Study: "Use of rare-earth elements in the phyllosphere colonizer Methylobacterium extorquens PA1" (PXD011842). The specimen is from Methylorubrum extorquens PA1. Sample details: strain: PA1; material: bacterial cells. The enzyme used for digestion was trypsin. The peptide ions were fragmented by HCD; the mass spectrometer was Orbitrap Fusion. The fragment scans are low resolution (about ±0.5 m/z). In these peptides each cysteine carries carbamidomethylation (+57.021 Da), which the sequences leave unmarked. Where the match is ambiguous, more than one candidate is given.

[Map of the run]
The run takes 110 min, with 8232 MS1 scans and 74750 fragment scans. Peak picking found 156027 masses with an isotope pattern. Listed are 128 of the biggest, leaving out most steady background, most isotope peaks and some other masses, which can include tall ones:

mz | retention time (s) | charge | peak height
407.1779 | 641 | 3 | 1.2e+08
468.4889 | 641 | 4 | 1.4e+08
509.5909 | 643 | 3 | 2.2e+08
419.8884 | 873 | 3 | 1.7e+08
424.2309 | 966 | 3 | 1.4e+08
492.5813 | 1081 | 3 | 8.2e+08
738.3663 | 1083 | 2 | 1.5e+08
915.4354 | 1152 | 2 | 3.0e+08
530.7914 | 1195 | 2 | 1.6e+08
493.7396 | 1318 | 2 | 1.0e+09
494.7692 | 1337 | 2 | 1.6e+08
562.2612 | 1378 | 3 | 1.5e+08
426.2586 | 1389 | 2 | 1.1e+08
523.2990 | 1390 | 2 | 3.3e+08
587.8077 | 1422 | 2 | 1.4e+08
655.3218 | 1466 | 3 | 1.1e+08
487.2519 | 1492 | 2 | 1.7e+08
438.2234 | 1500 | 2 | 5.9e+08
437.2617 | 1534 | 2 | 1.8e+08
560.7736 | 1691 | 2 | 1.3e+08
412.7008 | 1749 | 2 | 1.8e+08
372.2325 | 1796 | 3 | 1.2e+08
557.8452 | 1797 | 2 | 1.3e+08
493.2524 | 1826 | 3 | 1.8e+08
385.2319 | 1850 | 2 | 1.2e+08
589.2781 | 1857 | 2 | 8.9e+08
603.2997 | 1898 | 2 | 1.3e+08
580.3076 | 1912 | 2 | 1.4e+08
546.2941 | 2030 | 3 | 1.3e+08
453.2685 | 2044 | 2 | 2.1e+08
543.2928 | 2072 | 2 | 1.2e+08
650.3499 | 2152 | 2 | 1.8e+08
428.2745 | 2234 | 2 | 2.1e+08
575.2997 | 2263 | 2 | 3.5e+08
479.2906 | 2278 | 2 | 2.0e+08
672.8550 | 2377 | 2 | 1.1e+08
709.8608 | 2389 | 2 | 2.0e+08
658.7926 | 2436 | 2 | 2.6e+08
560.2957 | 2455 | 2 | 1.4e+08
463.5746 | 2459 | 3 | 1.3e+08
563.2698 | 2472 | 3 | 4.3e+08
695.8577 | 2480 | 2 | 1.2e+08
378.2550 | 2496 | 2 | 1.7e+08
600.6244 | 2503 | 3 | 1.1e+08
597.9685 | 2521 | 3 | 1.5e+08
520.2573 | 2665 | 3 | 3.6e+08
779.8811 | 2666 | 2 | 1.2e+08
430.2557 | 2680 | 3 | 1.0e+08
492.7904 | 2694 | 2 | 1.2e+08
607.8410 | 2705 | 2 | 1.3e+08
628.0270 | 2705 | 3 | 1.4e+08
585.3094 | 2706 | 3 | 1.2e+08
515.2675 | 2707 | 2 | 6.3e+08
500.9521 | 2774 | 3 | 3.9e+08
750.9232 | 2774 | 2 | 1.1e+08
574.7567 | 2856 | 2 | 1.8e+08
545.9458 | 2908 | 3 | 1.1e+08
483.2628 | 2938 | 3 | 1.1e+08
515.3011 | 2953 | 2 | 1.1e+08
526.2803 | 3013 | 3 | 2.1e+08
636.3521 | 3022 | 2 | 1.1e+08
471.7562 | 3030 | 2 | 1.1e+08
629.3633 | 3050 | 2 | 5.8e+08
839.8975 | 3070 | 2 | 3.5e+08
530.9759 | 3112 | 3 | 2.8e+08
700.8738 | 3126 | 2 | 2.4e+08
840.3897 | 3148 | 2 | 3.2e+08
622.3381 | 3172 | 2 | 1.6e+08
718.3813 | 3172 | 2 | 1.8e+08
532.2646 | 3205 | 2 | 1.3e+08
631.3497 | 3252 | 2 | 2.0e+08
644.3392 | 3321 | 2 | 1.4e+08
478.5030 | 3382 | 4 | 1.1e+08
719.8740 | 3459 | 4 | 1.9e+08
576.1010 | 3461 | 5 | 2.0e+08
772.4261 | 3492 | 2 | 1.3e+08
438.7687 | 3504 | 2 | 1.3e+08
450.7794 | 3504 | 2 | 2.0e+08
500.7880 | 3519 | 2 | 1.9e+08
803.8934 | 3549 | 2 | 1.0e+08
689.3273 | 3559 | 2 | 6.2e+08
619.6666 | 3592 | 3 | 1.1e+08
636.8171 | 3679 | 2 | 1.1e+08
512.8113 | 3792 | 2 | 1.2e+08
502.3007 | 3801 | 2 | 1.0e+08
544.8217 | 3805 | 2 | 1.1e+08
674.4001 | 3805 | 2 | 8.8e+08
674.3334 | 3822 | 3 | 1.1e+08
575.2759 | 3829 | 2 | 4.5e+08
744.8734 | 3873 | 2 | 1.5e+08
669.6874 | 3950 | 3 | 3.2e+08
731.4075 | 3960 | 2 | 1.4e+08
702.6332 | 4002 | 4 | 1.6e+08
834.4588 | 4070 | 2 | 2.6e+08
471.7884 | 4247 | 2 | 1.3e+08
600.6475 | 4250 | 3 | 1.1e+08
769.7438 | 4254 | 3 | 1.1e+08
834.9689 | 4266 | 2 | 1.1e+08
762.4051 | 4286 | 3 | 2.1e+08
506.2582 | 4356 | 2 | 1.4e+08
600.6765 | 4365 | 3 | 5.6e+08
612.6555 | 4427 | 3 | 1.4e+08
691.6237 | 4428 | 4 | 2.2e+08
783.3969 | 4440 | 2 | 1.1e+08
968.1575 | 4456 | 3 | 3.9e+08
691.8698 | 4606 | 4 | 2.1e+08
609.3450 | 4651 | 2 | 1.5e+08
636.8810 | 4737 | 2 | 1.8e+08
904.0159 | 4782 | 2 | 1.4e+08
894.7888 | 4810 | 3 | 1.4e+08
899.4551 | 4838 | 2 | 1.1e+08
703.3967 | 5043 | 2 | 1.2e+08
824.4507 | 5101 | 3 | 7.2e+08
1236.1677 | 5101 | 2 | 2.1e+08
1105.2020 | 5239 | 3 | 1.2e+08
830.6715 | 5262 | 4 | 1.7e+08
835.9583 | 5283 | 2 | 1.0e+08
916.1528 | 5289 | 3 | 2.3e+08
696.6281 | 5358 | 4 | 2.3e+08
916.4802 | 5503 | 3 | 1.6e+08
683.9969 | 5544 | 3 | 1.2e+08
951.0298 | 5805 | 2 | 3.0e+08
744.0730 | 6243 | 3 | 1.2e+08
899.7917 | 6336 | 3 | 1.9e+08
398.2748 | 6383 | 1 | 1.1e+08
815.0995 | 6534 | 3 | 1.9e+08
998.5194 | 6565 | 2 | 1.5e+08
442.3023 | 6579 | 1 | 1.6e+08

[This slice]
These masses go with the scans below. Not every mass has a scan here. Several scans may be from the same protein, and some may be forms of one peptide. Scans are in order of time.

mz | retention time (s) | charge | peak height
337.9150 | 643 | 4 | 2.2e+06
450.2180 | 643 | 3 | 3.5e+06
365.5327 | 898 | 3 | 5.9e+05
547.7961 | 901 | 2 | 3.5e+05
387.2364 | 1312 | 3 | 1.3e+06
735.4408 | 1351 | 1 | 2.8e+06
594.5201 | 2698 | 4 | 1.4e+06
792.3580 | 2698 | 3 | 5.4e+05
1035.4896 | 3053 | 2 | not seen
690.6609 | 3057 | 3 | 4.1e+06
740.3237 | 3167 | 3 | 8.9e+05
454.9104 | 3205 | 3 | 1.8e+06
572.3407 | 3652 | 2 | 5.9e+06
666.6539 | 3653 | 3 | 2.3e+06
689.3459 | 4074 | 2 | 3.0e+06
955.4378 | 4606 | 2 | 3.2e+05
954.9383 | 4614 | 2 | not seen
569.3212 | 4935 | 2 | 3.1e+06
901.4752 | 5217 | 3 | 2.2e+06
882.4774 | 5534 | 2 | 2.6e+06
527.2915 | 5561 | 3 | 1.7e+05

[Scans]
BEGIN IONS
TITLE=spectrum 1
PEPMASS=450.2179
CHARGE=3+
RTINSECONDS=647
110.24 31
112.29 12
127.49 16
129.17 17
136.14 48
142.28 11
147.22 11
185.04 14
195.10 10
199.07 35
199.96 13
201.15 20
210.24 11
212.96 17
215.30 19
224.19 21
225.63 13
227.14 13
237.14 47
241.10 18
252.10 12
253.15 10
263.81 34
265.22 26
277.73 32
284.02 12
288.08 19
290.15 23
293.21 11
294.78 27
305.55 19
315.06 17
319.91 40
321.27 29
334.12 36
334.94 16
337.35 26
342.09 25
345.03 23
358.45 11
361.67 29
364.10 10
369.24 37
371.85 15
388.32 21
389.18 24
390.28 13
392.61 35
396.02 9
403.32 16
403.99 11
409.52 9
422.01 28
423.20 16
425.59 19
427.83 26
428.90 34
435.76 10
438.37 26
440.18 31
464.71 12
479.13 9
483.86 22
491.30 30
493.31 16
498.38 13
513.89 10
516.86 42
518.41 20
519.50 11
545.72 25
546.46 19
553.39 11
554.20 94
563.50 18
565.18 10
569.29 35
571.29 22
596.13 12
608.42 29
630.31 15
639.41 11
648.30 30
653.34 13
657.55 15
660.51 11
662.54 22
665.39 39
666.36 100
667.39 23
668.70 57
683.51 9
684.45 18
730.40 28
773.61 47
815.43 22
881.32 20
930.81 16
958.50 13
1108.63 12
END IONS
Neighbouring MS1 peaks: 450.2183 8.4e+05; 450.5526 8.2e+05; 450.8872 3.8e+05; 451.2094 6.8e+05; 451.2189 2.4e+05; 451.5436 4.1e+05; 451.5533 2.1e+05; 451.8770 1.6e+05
Candidate: VHGPYEPEAGHR
Posterior probability: 99%
Interpreted peaks: 666.36 y6, 554.20 b5, 136.14 immonium Y, 237.14 b2, 369.24 y3, 334.12 y6^2, 569.29 y5, 277.73 b5^2, 110.24 immonium H, 440.18 y4, 342.09 b6^2, 667.39 y6+i, 958.50 y8

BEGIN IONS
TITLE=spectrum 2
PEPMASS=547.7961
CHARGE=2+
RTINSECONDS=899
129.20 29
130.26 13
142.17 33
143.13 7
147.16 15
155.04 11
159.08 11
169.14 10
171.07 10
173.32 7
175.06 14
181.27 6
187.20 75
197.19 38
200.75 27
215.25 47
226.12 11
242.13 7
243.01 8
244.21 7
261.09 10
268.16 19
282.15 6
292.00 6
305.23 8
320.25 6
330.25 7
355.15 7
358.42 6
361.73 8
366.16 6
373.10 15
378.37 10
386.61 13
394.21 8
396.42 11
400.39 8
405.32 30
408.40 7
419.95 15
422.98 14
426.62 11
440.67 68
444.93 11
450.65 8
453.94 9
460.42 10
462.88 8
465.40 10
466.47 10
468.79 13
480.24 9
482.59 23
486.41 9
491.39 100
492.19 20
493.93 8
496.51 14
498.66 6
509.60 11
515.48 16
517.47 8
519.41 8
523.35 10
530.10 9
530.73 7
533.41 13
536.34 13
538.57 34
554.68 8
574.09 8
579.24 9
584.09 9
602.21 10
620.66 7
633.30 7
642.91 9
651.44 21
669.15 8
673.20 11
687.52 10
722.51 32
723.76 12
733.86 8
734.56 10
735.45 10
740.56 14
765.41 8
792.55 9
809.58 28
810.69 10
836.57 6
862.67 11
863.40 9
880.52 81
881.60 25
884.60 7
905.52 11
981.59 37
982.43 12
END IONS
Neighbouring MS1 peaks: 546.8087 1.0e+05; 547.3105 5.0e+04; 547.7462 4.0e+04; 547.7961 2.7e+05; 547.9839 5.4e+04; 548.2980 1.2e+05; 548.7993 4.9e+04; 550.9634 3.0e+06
Candidate: ITASADKFNK
Posterior probability: 99%
Interpreted peaks: 491.39 y9^2, 880.52 y8, 187.20 a2, 440.67 y8^2, 215.25 b2, 197.19 b2-18, 981.59 y9, 538.57 precursor-18^2, 722.51 y6, 405.32 y7^2, 129.20 y1-18, 809.58 y7, 881.60 y8+i, 651.44 y5, 268.16 b3-18, 147.16 y1, 536.34 y4, 982.43 y9+i, 810.69 y7+i, 261.09 y2, 687.52 b7, 519.41 y4-17, 361.73 y6^2, 408.40 y3, 355.15 b4-18

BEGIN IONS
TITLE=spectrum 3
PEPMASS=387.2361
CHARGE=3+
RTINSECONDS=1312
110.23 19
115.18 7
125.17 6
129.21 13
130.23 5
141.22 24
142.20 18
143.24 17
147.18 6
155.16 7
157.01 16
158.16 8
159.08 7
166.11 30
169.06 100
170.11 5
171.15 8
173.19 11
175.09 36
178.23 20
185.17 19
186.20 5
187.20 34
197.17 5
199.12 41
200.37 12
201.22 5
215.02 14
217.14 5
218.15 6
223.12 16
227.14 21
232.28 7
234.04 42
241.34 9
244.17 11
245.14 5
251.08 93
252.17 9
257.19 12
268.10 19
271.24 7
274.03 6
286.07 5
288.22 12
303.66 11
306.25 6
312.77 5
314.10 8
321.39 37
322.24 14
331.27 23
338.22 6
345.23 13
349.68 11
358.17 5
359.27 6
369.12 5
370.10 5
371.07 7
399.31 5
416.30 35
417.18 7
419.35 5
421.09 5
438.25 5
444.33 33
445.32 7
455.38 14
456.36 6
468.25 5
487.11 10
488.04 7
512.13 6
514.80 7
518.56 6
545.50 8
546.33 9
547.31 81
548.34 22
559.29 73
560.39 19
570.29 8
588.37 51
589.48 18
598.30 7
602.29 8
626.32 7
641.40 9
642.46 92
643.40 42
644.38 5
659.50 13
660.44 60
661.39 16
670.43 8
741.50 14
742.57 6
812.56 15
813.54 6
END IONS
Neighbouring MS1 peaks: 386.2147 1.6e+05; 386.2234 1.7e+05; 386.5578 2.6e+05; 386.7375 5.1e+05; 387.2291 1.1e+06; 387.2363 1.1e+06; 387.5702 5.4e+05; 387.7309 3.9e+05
Candidate: LHPAVPEKLR
Posterior probability: 99%
Interpreted peaks: 251.08 b2, 642.46 y5, 643.40 y5+i, 175.09 y1, 416.30 y3, 110.23 immonium H, 223.12 a2, 157.01 y1-18, 812.56 y7, 455.38 y8^2, 215.02 y5^3, 741.50 y6, 288.22 y2, 545.50 y4, 417.18 y3+i, 813.54 y7+i, 742.57 y6+i, 419.35 b4

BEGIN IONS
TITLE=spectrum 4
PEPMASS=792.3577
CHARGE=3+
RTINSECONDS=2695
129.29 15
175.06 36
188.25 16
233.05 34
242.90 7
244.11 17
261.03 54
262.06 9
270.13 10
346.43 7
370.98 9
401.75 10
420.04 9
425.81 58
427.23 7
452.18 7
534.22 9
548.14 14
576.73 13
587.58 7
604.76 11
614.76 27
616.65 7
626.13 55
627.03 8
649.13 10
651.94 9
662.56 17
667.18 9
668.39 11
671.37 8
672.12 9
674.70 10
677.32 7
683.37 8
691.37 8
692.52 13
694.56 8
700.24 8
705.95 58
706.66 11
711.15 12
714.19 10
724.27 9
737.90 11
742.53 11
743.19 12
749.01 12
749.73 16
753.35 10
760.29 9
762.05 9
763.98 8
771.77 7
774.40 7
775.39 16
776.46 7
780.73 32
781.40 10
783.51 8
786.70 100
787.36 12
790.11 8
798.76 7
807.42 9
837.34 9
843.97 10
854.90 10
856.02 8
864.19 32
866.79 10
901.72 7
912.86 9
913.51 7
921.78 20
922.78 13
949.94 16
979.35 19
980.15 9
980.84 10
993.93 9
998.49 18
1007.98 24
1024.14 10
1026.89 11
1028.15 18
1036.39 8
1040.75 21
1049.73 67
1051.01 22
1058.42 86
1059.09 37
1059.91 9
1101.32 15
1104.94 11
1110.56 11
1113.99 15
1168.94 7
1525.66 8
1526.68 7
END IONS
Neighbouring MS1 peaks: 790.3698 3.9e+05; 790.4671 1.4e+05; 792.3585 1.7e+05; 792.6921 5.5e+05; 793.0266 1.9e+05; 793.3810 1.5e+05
Candidate: METGDDLTFDERDSAPYTRR
Posterior probability: 99%
Interpreted peaks: 786.70 precursor-18^3, 1058.42 y18^2, 705.95 b12^2 or y18^3, 425.81 y7^2, 626.13 y10^2, 261.03 b2, 175.06 y1, 233.05 a2, 864.19 y14^2, 614.76 y15^3, 921.78 y15^2, 979.35 y16^2, 1101.32 b19^2, 692.52 y5, 649.13 b6, 672.12 y17^3, 534.22 b5, 1525.66 b13, 683.37 y11^2, 1526.68 b13+i

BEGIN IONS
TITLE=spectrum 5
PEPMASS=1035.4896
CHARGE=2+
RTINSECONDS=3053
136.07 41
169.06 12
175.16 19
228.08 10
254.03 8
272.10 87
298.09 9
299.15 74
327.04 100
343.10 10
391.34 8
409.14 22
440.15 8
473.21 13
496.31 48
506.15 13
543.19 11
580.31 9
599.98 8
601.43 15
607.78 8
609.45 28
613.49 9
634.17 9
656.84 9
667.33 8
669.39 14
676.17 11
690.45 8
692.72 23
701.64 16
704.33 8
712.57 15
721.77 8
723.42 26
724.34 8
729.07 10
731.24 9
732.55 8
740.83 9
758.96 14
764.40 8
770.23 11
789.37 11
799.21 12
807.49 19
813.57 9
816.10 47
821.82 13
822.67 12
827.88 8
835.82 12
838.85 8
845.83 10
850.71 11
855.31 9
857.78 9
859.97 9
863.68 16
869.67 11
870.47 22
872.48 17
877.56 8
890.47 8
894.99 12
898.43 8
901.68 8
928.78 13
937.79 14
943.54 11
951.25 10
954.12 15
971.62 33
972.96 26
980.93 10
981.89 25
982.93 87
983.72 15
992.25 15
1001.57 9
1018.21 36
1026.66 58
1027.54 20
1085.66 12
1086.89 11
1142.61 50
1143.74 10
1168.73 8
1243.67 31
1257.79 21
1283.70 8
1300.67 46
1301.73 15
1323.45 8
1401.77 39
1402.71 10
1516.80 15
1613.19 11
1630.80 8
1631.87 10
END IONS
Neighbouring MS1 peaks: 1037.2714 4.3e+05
Candidate: YYINDTGTGNTFNLSHPR
Posterior probability: 99%
Interpreted peaks: 327.04 b2, 272.10 y2, 299.15 a2, 1026.66 precursor-18^2, 1142.61 y10, 496.31 y4, 816.10 y15^2, 1300.67 y12, 1401.77 y13, 971.62 y8, 1243.67 y11, 609.45 y5, 723.42 y6, 409.14 y3, 870.47 y7, 175.16 y1, 872.48 y16^2, 701.64 y13^2, 1516.80 y14, 1301.73 y12+i, 954.12 y17^2, 669.39 b5, 758.96 y14^2, 1085.66 y9, 770.23 b6, 1143.74 y10+i, 1402.71 y13+i, 1283.70 y12-17, 440.15 b3, 391.34 y3-18, 1630.80 y15, 724.34 y6+i

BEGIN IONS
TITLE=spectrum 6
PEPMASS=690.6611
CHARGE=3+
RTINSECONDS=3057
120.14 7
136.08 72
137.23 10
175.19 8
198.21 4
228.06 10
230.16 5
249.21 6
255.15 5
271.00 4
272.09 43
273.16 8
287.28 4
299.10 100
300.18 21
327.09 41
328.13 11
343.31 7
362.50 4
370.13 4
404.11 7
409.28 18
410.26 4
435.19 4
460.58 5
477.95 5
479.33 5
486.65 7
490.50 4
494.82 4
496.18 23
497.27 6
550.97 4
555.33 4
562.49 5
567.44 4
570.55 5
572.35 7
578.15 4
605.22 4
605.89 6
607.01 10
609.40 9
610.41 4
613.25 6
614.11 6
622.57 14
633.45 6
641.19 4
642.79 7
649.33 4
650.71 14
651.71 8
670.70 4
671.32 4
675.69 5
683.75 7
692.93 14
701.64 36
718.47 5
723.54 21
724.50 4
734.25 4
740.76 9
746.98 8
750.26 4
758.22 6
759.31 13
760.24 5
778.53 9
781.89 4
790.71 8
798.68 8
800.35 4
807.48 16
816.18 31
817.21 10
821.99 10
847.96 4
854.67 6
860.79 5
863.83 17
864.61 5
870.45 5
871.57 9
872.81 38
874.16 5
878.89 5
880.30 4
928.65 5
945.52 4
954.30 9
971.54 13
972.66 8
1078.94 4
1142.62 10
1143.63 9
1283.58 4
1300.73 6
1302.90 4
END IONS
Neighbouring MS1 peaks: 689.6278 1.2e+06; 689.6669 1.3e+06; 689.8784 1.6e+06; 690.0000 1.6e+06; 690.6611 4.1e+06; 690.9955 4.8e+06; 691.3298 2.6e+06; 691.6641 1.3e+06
The same neutral mass as scan 5, in a different charge state and at about the same time. The peaks in common include scan 5's y8, y10, y12, y13^2, y14^2, y15^2, y16^2 and y17^2.
Candidate: YYINDTGTGNTFNLSHPR
Posterior probability: 99%
Interpreted peaks: 299.10 a2, 136.08 immonium Y, 272.09 y2, 327.09 b2, 872.81 y16^2, 701.64 y13^2, 816.18 y15^2, 496.18 y4, 723.54 y6, 409.28 y3, 622.57 y11^2, 650.71 y12^2, 759.31 y14^2, 971.54 y8, 1142.62 y10, 954.30 y17^2, 609.40 y5, 1143.63 y10+i, 175.19 y1, 972.66 y8+i, 120.14 immonium F, 497.27 y4+i, 1300.73 y12, 870.45 y7, 724.50 y6+i, 610.41 y5+i, 410.26 y3+i

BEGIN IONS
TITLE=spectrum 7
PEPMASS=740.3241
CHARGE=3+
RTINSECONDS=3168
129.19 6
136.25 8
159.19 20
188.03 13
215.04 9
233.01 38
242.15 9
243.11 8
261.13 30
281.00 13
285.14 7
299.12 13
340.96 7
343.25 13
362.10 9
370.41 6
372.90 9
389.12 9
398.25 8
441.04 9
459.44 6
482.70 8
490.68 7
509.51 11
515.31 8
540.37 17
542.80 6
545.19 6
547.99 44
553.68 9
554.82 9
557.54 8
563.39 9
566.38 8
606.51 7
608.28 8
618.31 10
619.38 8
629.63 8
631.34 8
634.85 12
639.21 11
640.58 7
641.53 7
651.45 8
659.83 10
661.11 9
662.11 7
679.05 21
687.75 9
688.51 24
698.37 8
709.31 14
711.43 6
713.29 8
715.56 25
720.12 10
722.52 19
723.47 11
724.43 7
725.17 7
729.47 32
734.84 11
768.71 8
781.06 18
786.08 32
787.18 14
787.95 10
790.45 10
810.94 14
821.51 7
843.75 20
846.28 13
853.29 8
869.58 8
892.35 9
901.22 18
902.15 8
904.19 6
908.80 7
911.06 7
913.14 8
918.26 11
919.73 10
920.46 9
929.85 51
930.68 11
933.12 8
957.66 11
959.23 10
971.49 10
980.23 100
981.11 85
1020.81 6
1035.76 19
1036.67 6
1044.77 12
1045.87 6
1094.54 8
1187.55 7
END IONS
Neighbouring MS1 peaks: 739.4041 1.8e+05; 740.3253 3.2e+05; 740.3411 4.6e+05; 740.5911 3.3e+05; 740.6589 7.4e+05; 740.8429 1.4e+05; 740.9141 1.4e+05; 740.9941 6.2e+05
Compared with scan 4, this peptide measures about 156.10 Da lighter. The peaks in common include scan 4's b2. Shifted by that mass, divided by the ion's charge: scan 4's y10^2 to 547.99 (y9^2 here), y14^2 to 786.08 (y13^2 here), y15^2 to 843.75 (y14^2 here), y16^2 to 901.22 (y15^2 here), y18^2 to 980.23 (y17^2 here).
Candidate: METGDDLTFDERDSAPYTR
Posterior probability: 99%
Interpreted peaks: 980.23 y17^2, 929.85 y16^2, 547.99 y9^2, 233.01 a2, 786.08 y13^2, 729.47 y12^2, 261.13 b2, 679.05 y11^2, 843.75 y14^2, 901.22 y15^2, 1044.77 y18^2, 563.39 b10^2, 362.10 b3, 136.25 immonium Y, 1094.54 y9

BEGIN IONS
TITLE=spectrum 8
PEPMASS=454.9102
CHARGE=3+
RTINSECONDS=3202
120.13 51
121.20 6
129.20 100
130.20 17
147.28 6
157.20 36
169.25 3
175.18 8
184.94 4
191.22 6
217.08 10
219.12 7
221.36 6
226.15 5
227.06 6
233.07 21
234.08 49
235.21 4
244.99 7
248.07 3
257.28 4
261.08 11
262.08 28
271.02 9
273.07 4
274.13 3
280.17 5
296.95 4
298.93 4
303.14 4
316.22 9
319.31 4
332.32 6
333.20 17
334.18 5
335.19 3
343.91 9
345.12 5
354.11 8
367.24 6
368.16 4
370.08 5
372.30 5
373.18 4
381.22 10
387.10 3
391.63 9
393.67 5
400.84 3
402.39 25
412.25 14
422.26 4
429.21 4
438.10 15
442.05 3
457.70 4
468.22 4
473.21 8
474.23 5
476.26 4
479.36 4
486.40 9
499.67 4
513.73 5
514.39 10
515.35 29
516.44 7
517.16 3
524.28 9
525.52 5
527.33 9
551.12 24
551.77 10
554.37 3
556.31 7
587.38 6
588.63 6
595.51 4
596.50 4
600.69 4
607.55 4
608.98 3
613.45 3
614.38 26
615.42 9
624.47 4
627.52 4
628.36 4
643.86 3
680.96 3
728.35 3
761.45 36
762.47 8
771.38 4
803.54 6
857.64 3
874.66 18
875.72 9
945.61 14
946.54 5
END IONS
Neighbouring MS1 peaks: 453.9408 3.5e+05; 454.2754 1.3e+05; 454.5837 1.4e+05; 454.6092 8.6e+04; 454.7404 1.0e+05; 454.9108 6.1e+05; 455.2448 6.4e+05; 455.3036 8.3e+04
Candidate: GVNFALFSAHATK
Posterior probability: 99%
Interpreted peaks: 129.20 a2 or y1-18, 120.13 immonium F, 157.20 b2, 761.45 y7, 614.38 y6, 874.66 y8, 438.10 y8^2, 945.61 y9, 381.22 y7^2, 615.42 y6+i, 527.33 y5, 875.72 y8+i, 316.22 y9^3, 473.21 y9^2, 762.47 y7+i, 946.54 y9+i, 319.31 y3

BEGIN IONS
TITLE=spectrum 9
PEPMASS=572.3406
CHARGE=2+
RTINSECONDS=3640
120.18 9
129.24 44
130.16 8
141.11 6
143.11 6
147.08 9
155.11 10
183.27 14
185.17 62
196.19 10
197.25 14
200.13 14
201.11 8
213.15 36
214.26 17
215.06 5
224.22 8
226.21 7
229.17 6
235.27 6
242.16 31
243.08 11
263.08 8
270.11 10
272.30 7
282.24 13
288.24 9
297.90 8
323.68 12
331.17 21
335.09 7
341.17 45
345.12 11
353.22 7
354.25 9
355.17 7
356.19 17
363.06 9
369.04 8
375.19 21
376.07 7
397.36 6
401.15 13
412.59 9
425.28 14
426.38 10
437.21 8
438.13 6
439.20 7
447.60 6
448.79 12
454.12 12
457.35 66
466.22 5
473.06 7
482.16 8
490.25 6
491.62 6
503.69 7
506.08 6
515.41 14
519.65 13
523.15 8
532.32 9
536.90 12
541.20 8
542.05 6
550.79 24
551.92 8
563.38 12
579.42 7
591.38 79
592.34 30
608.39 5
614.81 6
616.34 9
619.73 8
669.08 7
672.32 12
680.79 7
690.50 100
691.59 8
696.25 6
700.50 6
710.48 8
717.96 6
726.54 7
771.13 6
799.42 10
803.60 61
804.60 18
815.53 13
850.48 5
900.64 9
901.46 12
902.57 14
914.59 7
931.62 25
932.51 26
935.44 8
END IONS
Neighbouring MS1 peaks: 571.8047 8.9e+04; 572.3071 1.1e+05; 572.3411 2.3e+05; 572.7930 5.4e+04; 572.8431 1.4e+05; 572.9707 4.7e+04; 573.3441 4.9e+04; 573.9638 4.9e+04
Candidate: VLQLVTDSLR
Posterior probability: 99%
Interpreted peaks: 690.50 y6, 591.38 y5, 185.17 a2, 803.60 y7, 341.17 b3, 213.15 b2, 592.34 y5+i, 931.62 y8, 375.19 y3, 804.60 y7+i, 563.38 precursor-18^2, 288.24 y2, 523.15 y9^2, 691.59 y6+i, 437.21 b4-17, 914.59 y8-17, 376.07 y3+i, 490.25 y4

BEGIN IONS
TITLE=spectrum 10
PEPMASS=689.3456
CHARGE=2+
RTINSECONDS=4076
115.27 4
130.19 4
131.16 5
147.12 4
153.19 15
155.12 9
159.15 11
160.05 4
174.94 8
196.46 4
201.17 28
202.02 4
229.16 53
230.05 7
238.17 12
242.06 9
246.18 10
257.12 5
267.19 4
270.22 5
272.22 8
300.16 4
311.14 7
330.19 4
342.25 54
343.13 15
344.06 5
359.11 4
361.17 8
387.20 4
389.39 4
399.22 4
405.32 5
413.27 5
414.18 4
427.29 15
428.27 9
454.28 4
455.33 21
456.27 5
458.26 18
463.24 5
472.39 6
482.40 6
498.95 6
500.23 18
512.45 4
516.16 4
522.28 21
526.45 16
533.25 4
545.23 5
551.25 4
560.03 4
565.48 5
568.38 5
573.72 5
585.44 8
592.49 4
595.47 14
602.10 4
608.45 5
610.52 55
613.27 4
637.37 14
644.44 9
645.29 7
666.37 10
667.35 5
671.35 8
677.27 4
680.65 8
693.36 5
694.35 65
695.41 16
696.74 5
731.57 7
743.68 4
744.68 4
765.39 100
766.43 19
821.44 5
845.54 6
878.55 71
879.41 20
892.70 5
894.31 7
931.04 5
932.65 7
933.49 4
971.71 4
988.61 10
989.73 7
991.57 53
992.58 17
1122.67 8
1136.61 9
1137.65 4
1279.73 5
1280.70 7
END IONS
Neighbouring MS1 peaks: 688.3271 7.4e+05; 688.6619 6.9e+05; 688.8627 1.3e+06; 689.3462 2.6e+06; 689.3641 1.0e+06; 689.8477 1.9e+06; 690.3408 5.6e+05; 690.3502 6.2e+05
Candidate: GTPMLLAGDEFAR
Posterior probability: 99%
Interpreted peaks: 765.39 y7, 878.55 y8, 694.35 y6, 610.52 y11^2, 229.16 y2-17, 991.57 y9, 522.28 y4, 879.41 y8+i, 766.43 y7+i, 500.23 b5, 992.58 y9+i, 695.41 y6+i, 637.37 y5, 238.17 b3-18, 159.15 b2, 666.37 b7-18, 246.18 y2, 680.65 precursor-18^2, 1122.67 y10, 472.39 a5, 482.40 b5-18, 667.35 b7-18+i, 131.16 a2, 387.20 b4

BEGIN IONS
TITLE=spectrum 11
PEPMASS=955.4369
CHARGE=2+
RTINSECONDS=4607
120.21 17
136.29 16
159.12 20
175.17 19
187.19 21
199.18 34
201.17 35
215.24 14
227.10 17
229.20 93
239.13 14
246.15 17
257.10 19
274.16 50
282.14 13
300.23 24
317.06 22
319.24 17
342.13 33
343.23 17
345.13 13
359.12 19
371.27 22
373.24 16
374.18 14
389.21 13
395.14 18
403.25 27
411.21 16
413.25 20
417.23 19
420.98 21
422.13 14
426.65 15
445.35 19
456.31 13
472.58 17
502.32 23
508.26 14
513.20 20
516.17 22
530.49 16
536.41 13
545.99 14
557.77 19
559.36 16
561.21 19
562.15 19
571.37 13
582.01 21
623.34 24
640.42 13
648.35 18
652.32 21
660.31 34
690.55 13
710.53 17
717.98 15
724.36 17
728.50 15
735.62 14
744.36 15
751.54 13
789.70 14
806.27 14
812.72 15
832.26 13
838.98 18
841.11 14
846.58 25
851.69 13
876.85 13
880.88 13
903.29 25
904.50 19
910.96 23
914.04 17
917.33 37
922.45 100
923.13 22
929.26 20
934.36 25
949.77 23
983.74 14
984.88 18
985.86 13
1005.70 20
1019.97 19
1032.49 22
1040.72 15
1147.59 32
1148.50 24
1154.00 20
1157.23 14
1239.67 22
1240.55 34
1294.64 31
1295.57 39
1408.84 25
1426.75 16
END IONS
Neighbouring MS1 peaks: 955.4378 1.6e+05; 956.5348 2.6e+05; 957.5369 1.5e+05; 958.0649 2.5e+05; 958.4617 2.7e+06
Candidate: VELCLFDDAGENEIER at M+1
Posterior probability: 99%
Interpreted peaks: 229.20 b2, 917.33 y8, 201.17 a2, 660.31 y5, 342.13 b3, 1147.59 y10, 1294.64 y11, 846.58 y7, 1148.50 y10+i, 502.32 b4, 1032.49 y9, 175.17 y1, 417.23 y3, 120.21 immonium F, 744.36 b6-18, 841.11 y14^2

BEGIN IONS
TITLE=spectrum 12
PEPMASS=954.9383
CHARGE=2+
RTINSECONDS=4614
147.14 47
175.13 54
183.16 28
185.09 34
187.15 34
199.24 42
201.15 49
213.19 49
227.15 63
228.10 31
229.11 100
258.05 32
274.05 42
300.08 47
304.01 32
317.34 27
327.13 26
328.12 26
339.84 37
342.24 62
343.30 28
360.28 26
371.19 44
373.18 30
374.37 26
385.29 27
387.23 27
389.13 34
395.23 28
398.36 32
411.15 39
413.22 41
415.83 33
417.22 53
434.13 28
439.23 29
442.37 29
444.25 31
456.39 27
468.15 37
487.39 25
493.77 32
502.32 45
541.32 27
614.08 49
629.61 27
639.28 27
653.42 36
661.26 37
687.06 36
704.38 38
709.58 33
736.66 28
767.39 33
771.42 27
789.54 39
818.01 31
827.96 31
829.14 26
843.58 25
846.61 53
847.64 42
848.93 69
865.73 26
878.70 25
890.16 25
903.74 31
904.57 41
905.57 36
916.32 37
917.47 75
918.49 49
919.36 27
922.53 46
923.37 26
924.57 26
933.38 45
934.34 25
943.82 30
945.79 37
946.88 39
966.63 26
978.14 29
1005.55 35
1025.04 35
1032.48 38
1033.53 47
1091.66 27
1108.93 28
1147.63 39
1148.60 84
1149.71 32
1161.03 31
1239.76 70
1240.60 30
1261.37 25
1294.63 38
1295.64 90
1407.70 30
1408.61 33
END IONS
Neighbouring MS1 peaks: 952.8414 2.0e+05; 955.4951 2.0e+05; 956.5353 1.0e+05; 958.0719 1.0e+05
Candidate: VELCLFDDAGENEIER
Posterior probability: 99%
Interpreted peaks: 229.11 b2, 917.47 y8, 342.24 b3, 175.13 y1, 417.22 y3, 201.15 a2, 918.49 y8+i, 502.32 b4, 1147.63 y10, 789.54 y6, 1032.48 y9, 704.38 y12^2, 1294.63 y11, 945.79 precursor-18^2, 1408.61 y12+i, 1407.70 y12, 771.42 y6-18

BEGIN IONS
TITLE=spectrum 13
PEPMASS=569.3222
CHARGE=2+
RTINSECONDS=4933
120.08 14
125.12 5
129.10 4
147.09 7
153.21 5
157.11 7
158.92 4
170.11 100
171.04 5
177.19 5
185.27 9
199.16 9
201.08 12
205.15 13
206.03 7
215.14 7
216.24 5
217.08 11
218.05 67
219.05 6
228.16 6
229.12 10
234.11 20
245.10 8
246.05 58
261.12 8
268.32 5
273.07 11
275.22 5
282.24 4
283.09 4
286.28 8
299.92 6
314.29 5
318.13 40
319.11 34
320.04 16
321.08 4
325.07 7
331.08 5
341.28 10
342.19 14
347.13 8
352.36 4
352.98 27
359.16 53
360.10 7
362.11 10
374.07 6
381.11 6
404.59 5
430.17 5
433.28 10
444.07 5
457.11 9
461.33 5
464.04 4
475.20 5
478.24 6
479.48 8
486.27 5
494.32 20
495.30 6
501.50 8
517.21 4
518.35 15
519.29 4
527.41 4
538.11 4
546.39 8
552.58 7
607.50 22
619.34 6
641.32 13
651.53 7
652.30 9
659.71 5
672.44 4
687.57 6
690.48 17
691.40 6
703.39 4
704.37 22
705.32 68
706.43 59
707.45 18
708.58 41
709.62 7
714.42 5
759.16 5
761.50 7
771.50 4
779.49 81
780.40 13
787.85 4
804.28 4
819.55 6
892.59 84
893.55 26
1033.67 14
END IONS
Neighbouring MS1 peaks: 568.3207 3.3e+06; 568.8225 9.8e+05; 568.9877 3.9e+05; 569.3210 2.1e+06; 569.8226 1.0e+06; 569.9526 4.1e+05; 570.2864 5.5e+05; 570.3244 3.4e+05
Candidate: NMLATLFLSK
Posterior probability: 99%
Interpreted peaks: 892.59 y8, 779.49 y7, 218.05 a2, 246.05 b2, 359.16 b3, 708.58 y6, 893.55 y8+i, 607.50 y5, 494.32 y4, 234.11 y2, 690.48 y6-18, 120.08 immonium F, 342.19 b3-17, 780.40 y7+i, 217.08 y2-17, 341.28 b3-18, 229.12 b2-17, 347.13 y3, 761.50 y7-18, 709.62 y6+i, 360.10 b3+i, 147.09 y1, 228.16 b2-18, 495.30 y4+i, 430.17 b4, 129.10 y1-18

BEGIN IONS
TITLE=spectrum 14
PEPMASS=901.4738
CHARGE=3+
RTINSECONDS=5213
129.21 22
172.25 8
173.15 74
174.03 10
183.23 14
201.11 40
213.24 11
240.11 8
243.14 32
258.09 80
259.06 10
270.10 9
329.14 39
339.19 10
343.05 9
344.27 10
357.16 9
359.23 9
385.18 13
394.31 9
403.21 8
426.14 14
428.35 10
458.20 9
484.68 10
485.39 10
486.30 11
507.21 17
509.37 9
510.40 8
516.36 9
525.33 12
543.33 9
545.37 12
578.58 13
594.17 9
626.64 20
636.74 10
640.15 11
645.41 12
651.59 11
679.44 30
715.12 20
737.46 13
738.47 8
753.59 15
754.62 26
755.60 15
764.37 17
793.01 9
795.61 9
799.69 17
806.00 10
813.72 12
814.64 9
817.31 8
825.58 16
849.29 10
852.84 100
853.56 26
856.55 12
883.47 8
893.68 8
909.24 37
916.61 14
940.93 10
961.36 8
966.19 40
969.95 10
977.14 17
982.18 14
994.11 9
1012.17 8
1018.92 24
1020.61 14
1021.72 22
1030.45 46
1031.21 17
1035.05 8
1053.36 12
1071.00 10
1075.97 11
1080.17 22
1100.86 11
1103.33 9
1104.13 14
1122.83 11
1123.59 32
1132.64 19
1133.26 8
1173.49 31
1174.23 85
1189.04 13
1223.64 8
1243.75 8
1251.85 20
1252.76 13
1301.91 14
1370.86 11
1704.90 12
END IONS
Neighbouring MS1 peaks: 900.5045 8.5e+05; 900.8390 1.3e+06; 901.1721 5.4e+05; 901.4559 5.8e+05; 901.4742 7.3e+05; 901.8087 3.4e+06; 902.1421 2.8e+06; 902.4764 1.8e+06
Candidate: SLGVTSVELLPVHSFVQDDYLQQK
Posterior probability: 99%
Interpreted peaks: 852.84 y14^2, 258.09 b3, 173.15 a2, 1030.45 y17^2, 201.11 b2, 329.14 a4, 909.24 y7 or y15^2, 1173.49 y20^2, 679.44 y5, 754.62 y12^2, 1251.85 y22^2, 385.18 y3-18, 545.37 b6, 339.19 b4-18, 458.20 b5, 357.16 b4, 516.36 y4, 403.21 y3, 240.11 b3-18, 1223.64 y21^2

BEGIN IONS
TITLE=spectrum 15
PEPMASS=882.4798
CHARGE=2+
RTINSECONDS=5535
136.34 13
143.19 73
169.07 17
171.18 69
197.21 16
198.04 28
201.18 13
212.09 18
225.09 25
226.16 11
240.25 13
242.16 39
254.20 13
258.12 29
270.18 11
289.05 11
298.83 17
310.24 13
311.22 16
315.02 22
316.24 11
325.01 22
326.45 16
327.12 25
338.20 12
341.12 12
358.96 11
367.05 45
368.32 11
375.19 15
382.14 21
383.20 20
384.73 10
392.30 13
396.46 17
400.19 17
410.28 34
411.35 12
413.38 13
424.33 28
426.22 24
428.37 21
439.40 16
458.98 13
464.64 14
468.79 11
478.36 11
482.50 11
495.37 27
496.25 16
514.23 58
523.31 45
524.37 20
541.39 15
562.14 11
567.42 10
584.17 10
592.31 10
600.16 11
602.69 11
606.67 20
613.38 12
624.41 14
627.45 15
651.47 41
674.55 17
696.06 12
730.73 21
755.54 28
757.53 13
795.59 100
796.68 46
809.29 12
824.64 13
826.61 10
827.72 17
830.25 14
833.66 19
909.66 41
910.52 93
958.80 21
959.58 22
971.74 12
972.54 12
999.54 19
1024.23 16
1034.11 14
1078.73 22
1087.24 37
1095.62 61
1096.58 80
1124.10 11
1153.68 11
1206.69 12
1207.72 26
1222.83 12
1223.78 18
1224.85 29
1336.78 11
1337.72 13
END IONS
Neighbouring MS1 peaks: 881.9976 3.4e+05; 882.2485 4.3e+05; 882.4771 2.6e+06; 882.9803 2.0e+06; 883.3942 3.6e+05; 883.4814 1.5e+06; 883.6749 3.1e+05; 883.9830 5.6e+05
Candidate: GLVGTIQWNPALFGYK
Posterior probability: 99%
Interpreted peaks: 795.59 y7, 143.19 a2, 171.18 b2, 1095.62 y9, 514.23 y4, 796.68 y7+i, 523.31 b6-18, 367.05 y3, 909.66 y8, 651.47 b7-18, 242.16 a3, 410.28 b5-18, 327.12 b4, 428.37 b5, 524.37 b6-18+i, 1223.78 y10, 541.39 b6, 627.45 y5, 310.24 y2, 411.35 b5-18+i, 1206.69 y10-17, 1336.78 y11, 270.18 b3

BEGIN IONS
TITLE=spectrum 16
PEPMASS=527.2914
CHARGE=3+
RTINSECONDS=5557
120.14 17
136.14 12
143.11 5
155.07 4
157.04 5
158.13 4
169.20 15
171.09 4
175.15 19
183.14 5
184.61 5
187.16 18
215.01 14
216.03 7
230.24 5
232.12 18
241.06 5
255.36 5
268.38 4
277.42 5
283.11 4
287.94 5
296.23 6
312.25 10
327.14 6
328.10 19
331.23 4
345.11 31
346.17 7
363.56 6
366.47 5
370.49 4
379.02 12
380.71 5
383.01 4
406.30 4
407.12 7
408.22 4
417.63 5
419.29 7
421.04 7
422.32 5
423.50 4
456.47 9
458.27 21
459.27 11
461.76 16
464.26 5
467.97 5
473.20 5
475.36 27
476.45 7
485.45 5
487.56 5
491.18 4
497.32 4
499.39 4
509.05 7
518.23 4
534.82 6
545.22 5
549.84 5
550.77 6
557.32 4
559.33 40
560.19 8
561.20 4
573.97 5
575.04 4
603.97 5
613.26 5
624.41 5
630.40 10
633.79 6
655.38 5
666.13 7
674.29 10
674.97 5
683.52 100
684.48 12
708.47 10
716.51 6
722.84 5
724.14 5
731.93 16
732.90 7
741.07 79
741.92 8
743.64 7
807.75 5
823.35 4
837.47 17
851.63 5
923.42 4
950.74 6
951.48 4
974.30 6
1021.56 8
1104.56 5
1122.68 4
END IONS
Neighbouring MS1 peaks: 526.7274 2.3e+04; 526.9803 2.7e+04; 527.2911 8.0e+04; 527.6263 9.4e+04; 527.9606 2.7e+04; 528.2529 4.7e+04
Candidate: VDGFRFDLATILGR
Posterior probability: 99%
Interpreted peaks: 683.52 y12^2, 741.07 y13^2, 559.33 y5, 345.11 y3, 458.27 y4, 328.10 y3-17, 175.15 y1, 187.16 a2, 232.12 y2, 120.14 immonium F, 837.47 b7, 731.93 y13-18^2, 215.01 b2, 630.40 y6, 560.19 y5+i, 1021.56 b9, 327.14 y3-18, 1104.56 b10-18, 157.04 y1-18

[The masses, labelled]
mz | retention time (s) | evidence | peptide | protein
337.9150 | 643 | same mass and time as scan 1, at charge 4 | VHGPYEPEAGHR | glgX
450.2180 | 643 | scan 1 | VHGPYEPEAGHR | glgX
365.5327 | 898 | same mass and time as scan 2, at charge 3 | ITASADKFNK | glgX
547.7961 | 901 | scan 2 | ITASADKFNK | glgX
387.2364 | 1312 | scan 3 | LHPAVPEKLR | glgX
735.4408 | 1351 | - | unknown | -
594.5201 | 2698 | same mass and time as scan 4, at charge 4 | METGDDLTFDERDSAPYTRR | glgX
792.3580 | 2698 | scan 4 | METGDDLTFDERDSAPYTRR | glgX
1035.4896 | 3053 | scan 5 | YYINDTGTGNTFNLSHPR | glgX
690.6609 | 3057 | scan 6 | YYINDTGTGNTFNLSHPR | glgX
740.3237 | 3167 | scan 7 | METGDDLTFDERDSAPYTR | glgX
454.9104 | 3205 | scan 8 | GVNFALFSAHATK | glgX
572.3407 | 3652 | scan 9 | VLQLVTDSLR | glgX
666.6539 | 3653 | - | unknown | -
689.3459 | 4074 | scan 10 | GTPMLLAGDEFAR | glgX
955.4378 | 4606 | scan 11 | VELCLFDDAGENEIER at M+1 | glgX
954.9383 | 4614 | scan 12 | VELCLFDDAGENEIER | glgX
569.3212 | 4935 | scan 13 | NMLATLFLSK | glgX
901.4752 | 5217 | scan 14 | SLGVTSVELLPVHSFVQDDYLQQK | glgX
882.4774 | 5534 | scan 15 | GLVGTIQWNPALFGYK | glgX
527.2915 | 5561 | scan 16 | VDGFRFDLATILGR | glgX

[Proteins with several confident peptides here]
- Scans 1, 2, 3, 4, 5, 6, 7, 8, 9, 10, 11, 12, 13, 14, 15 and 16: 14 peptides of Glycogen debranching enzyme (glgX, A0A1S1P9I3, Methylorubrum extorquens). These scans cover residues 35-63, 91-102, 116-151, 187-196, 213-236, 320-347, 355-368, 444-453 and 524-546 of its 758 residues.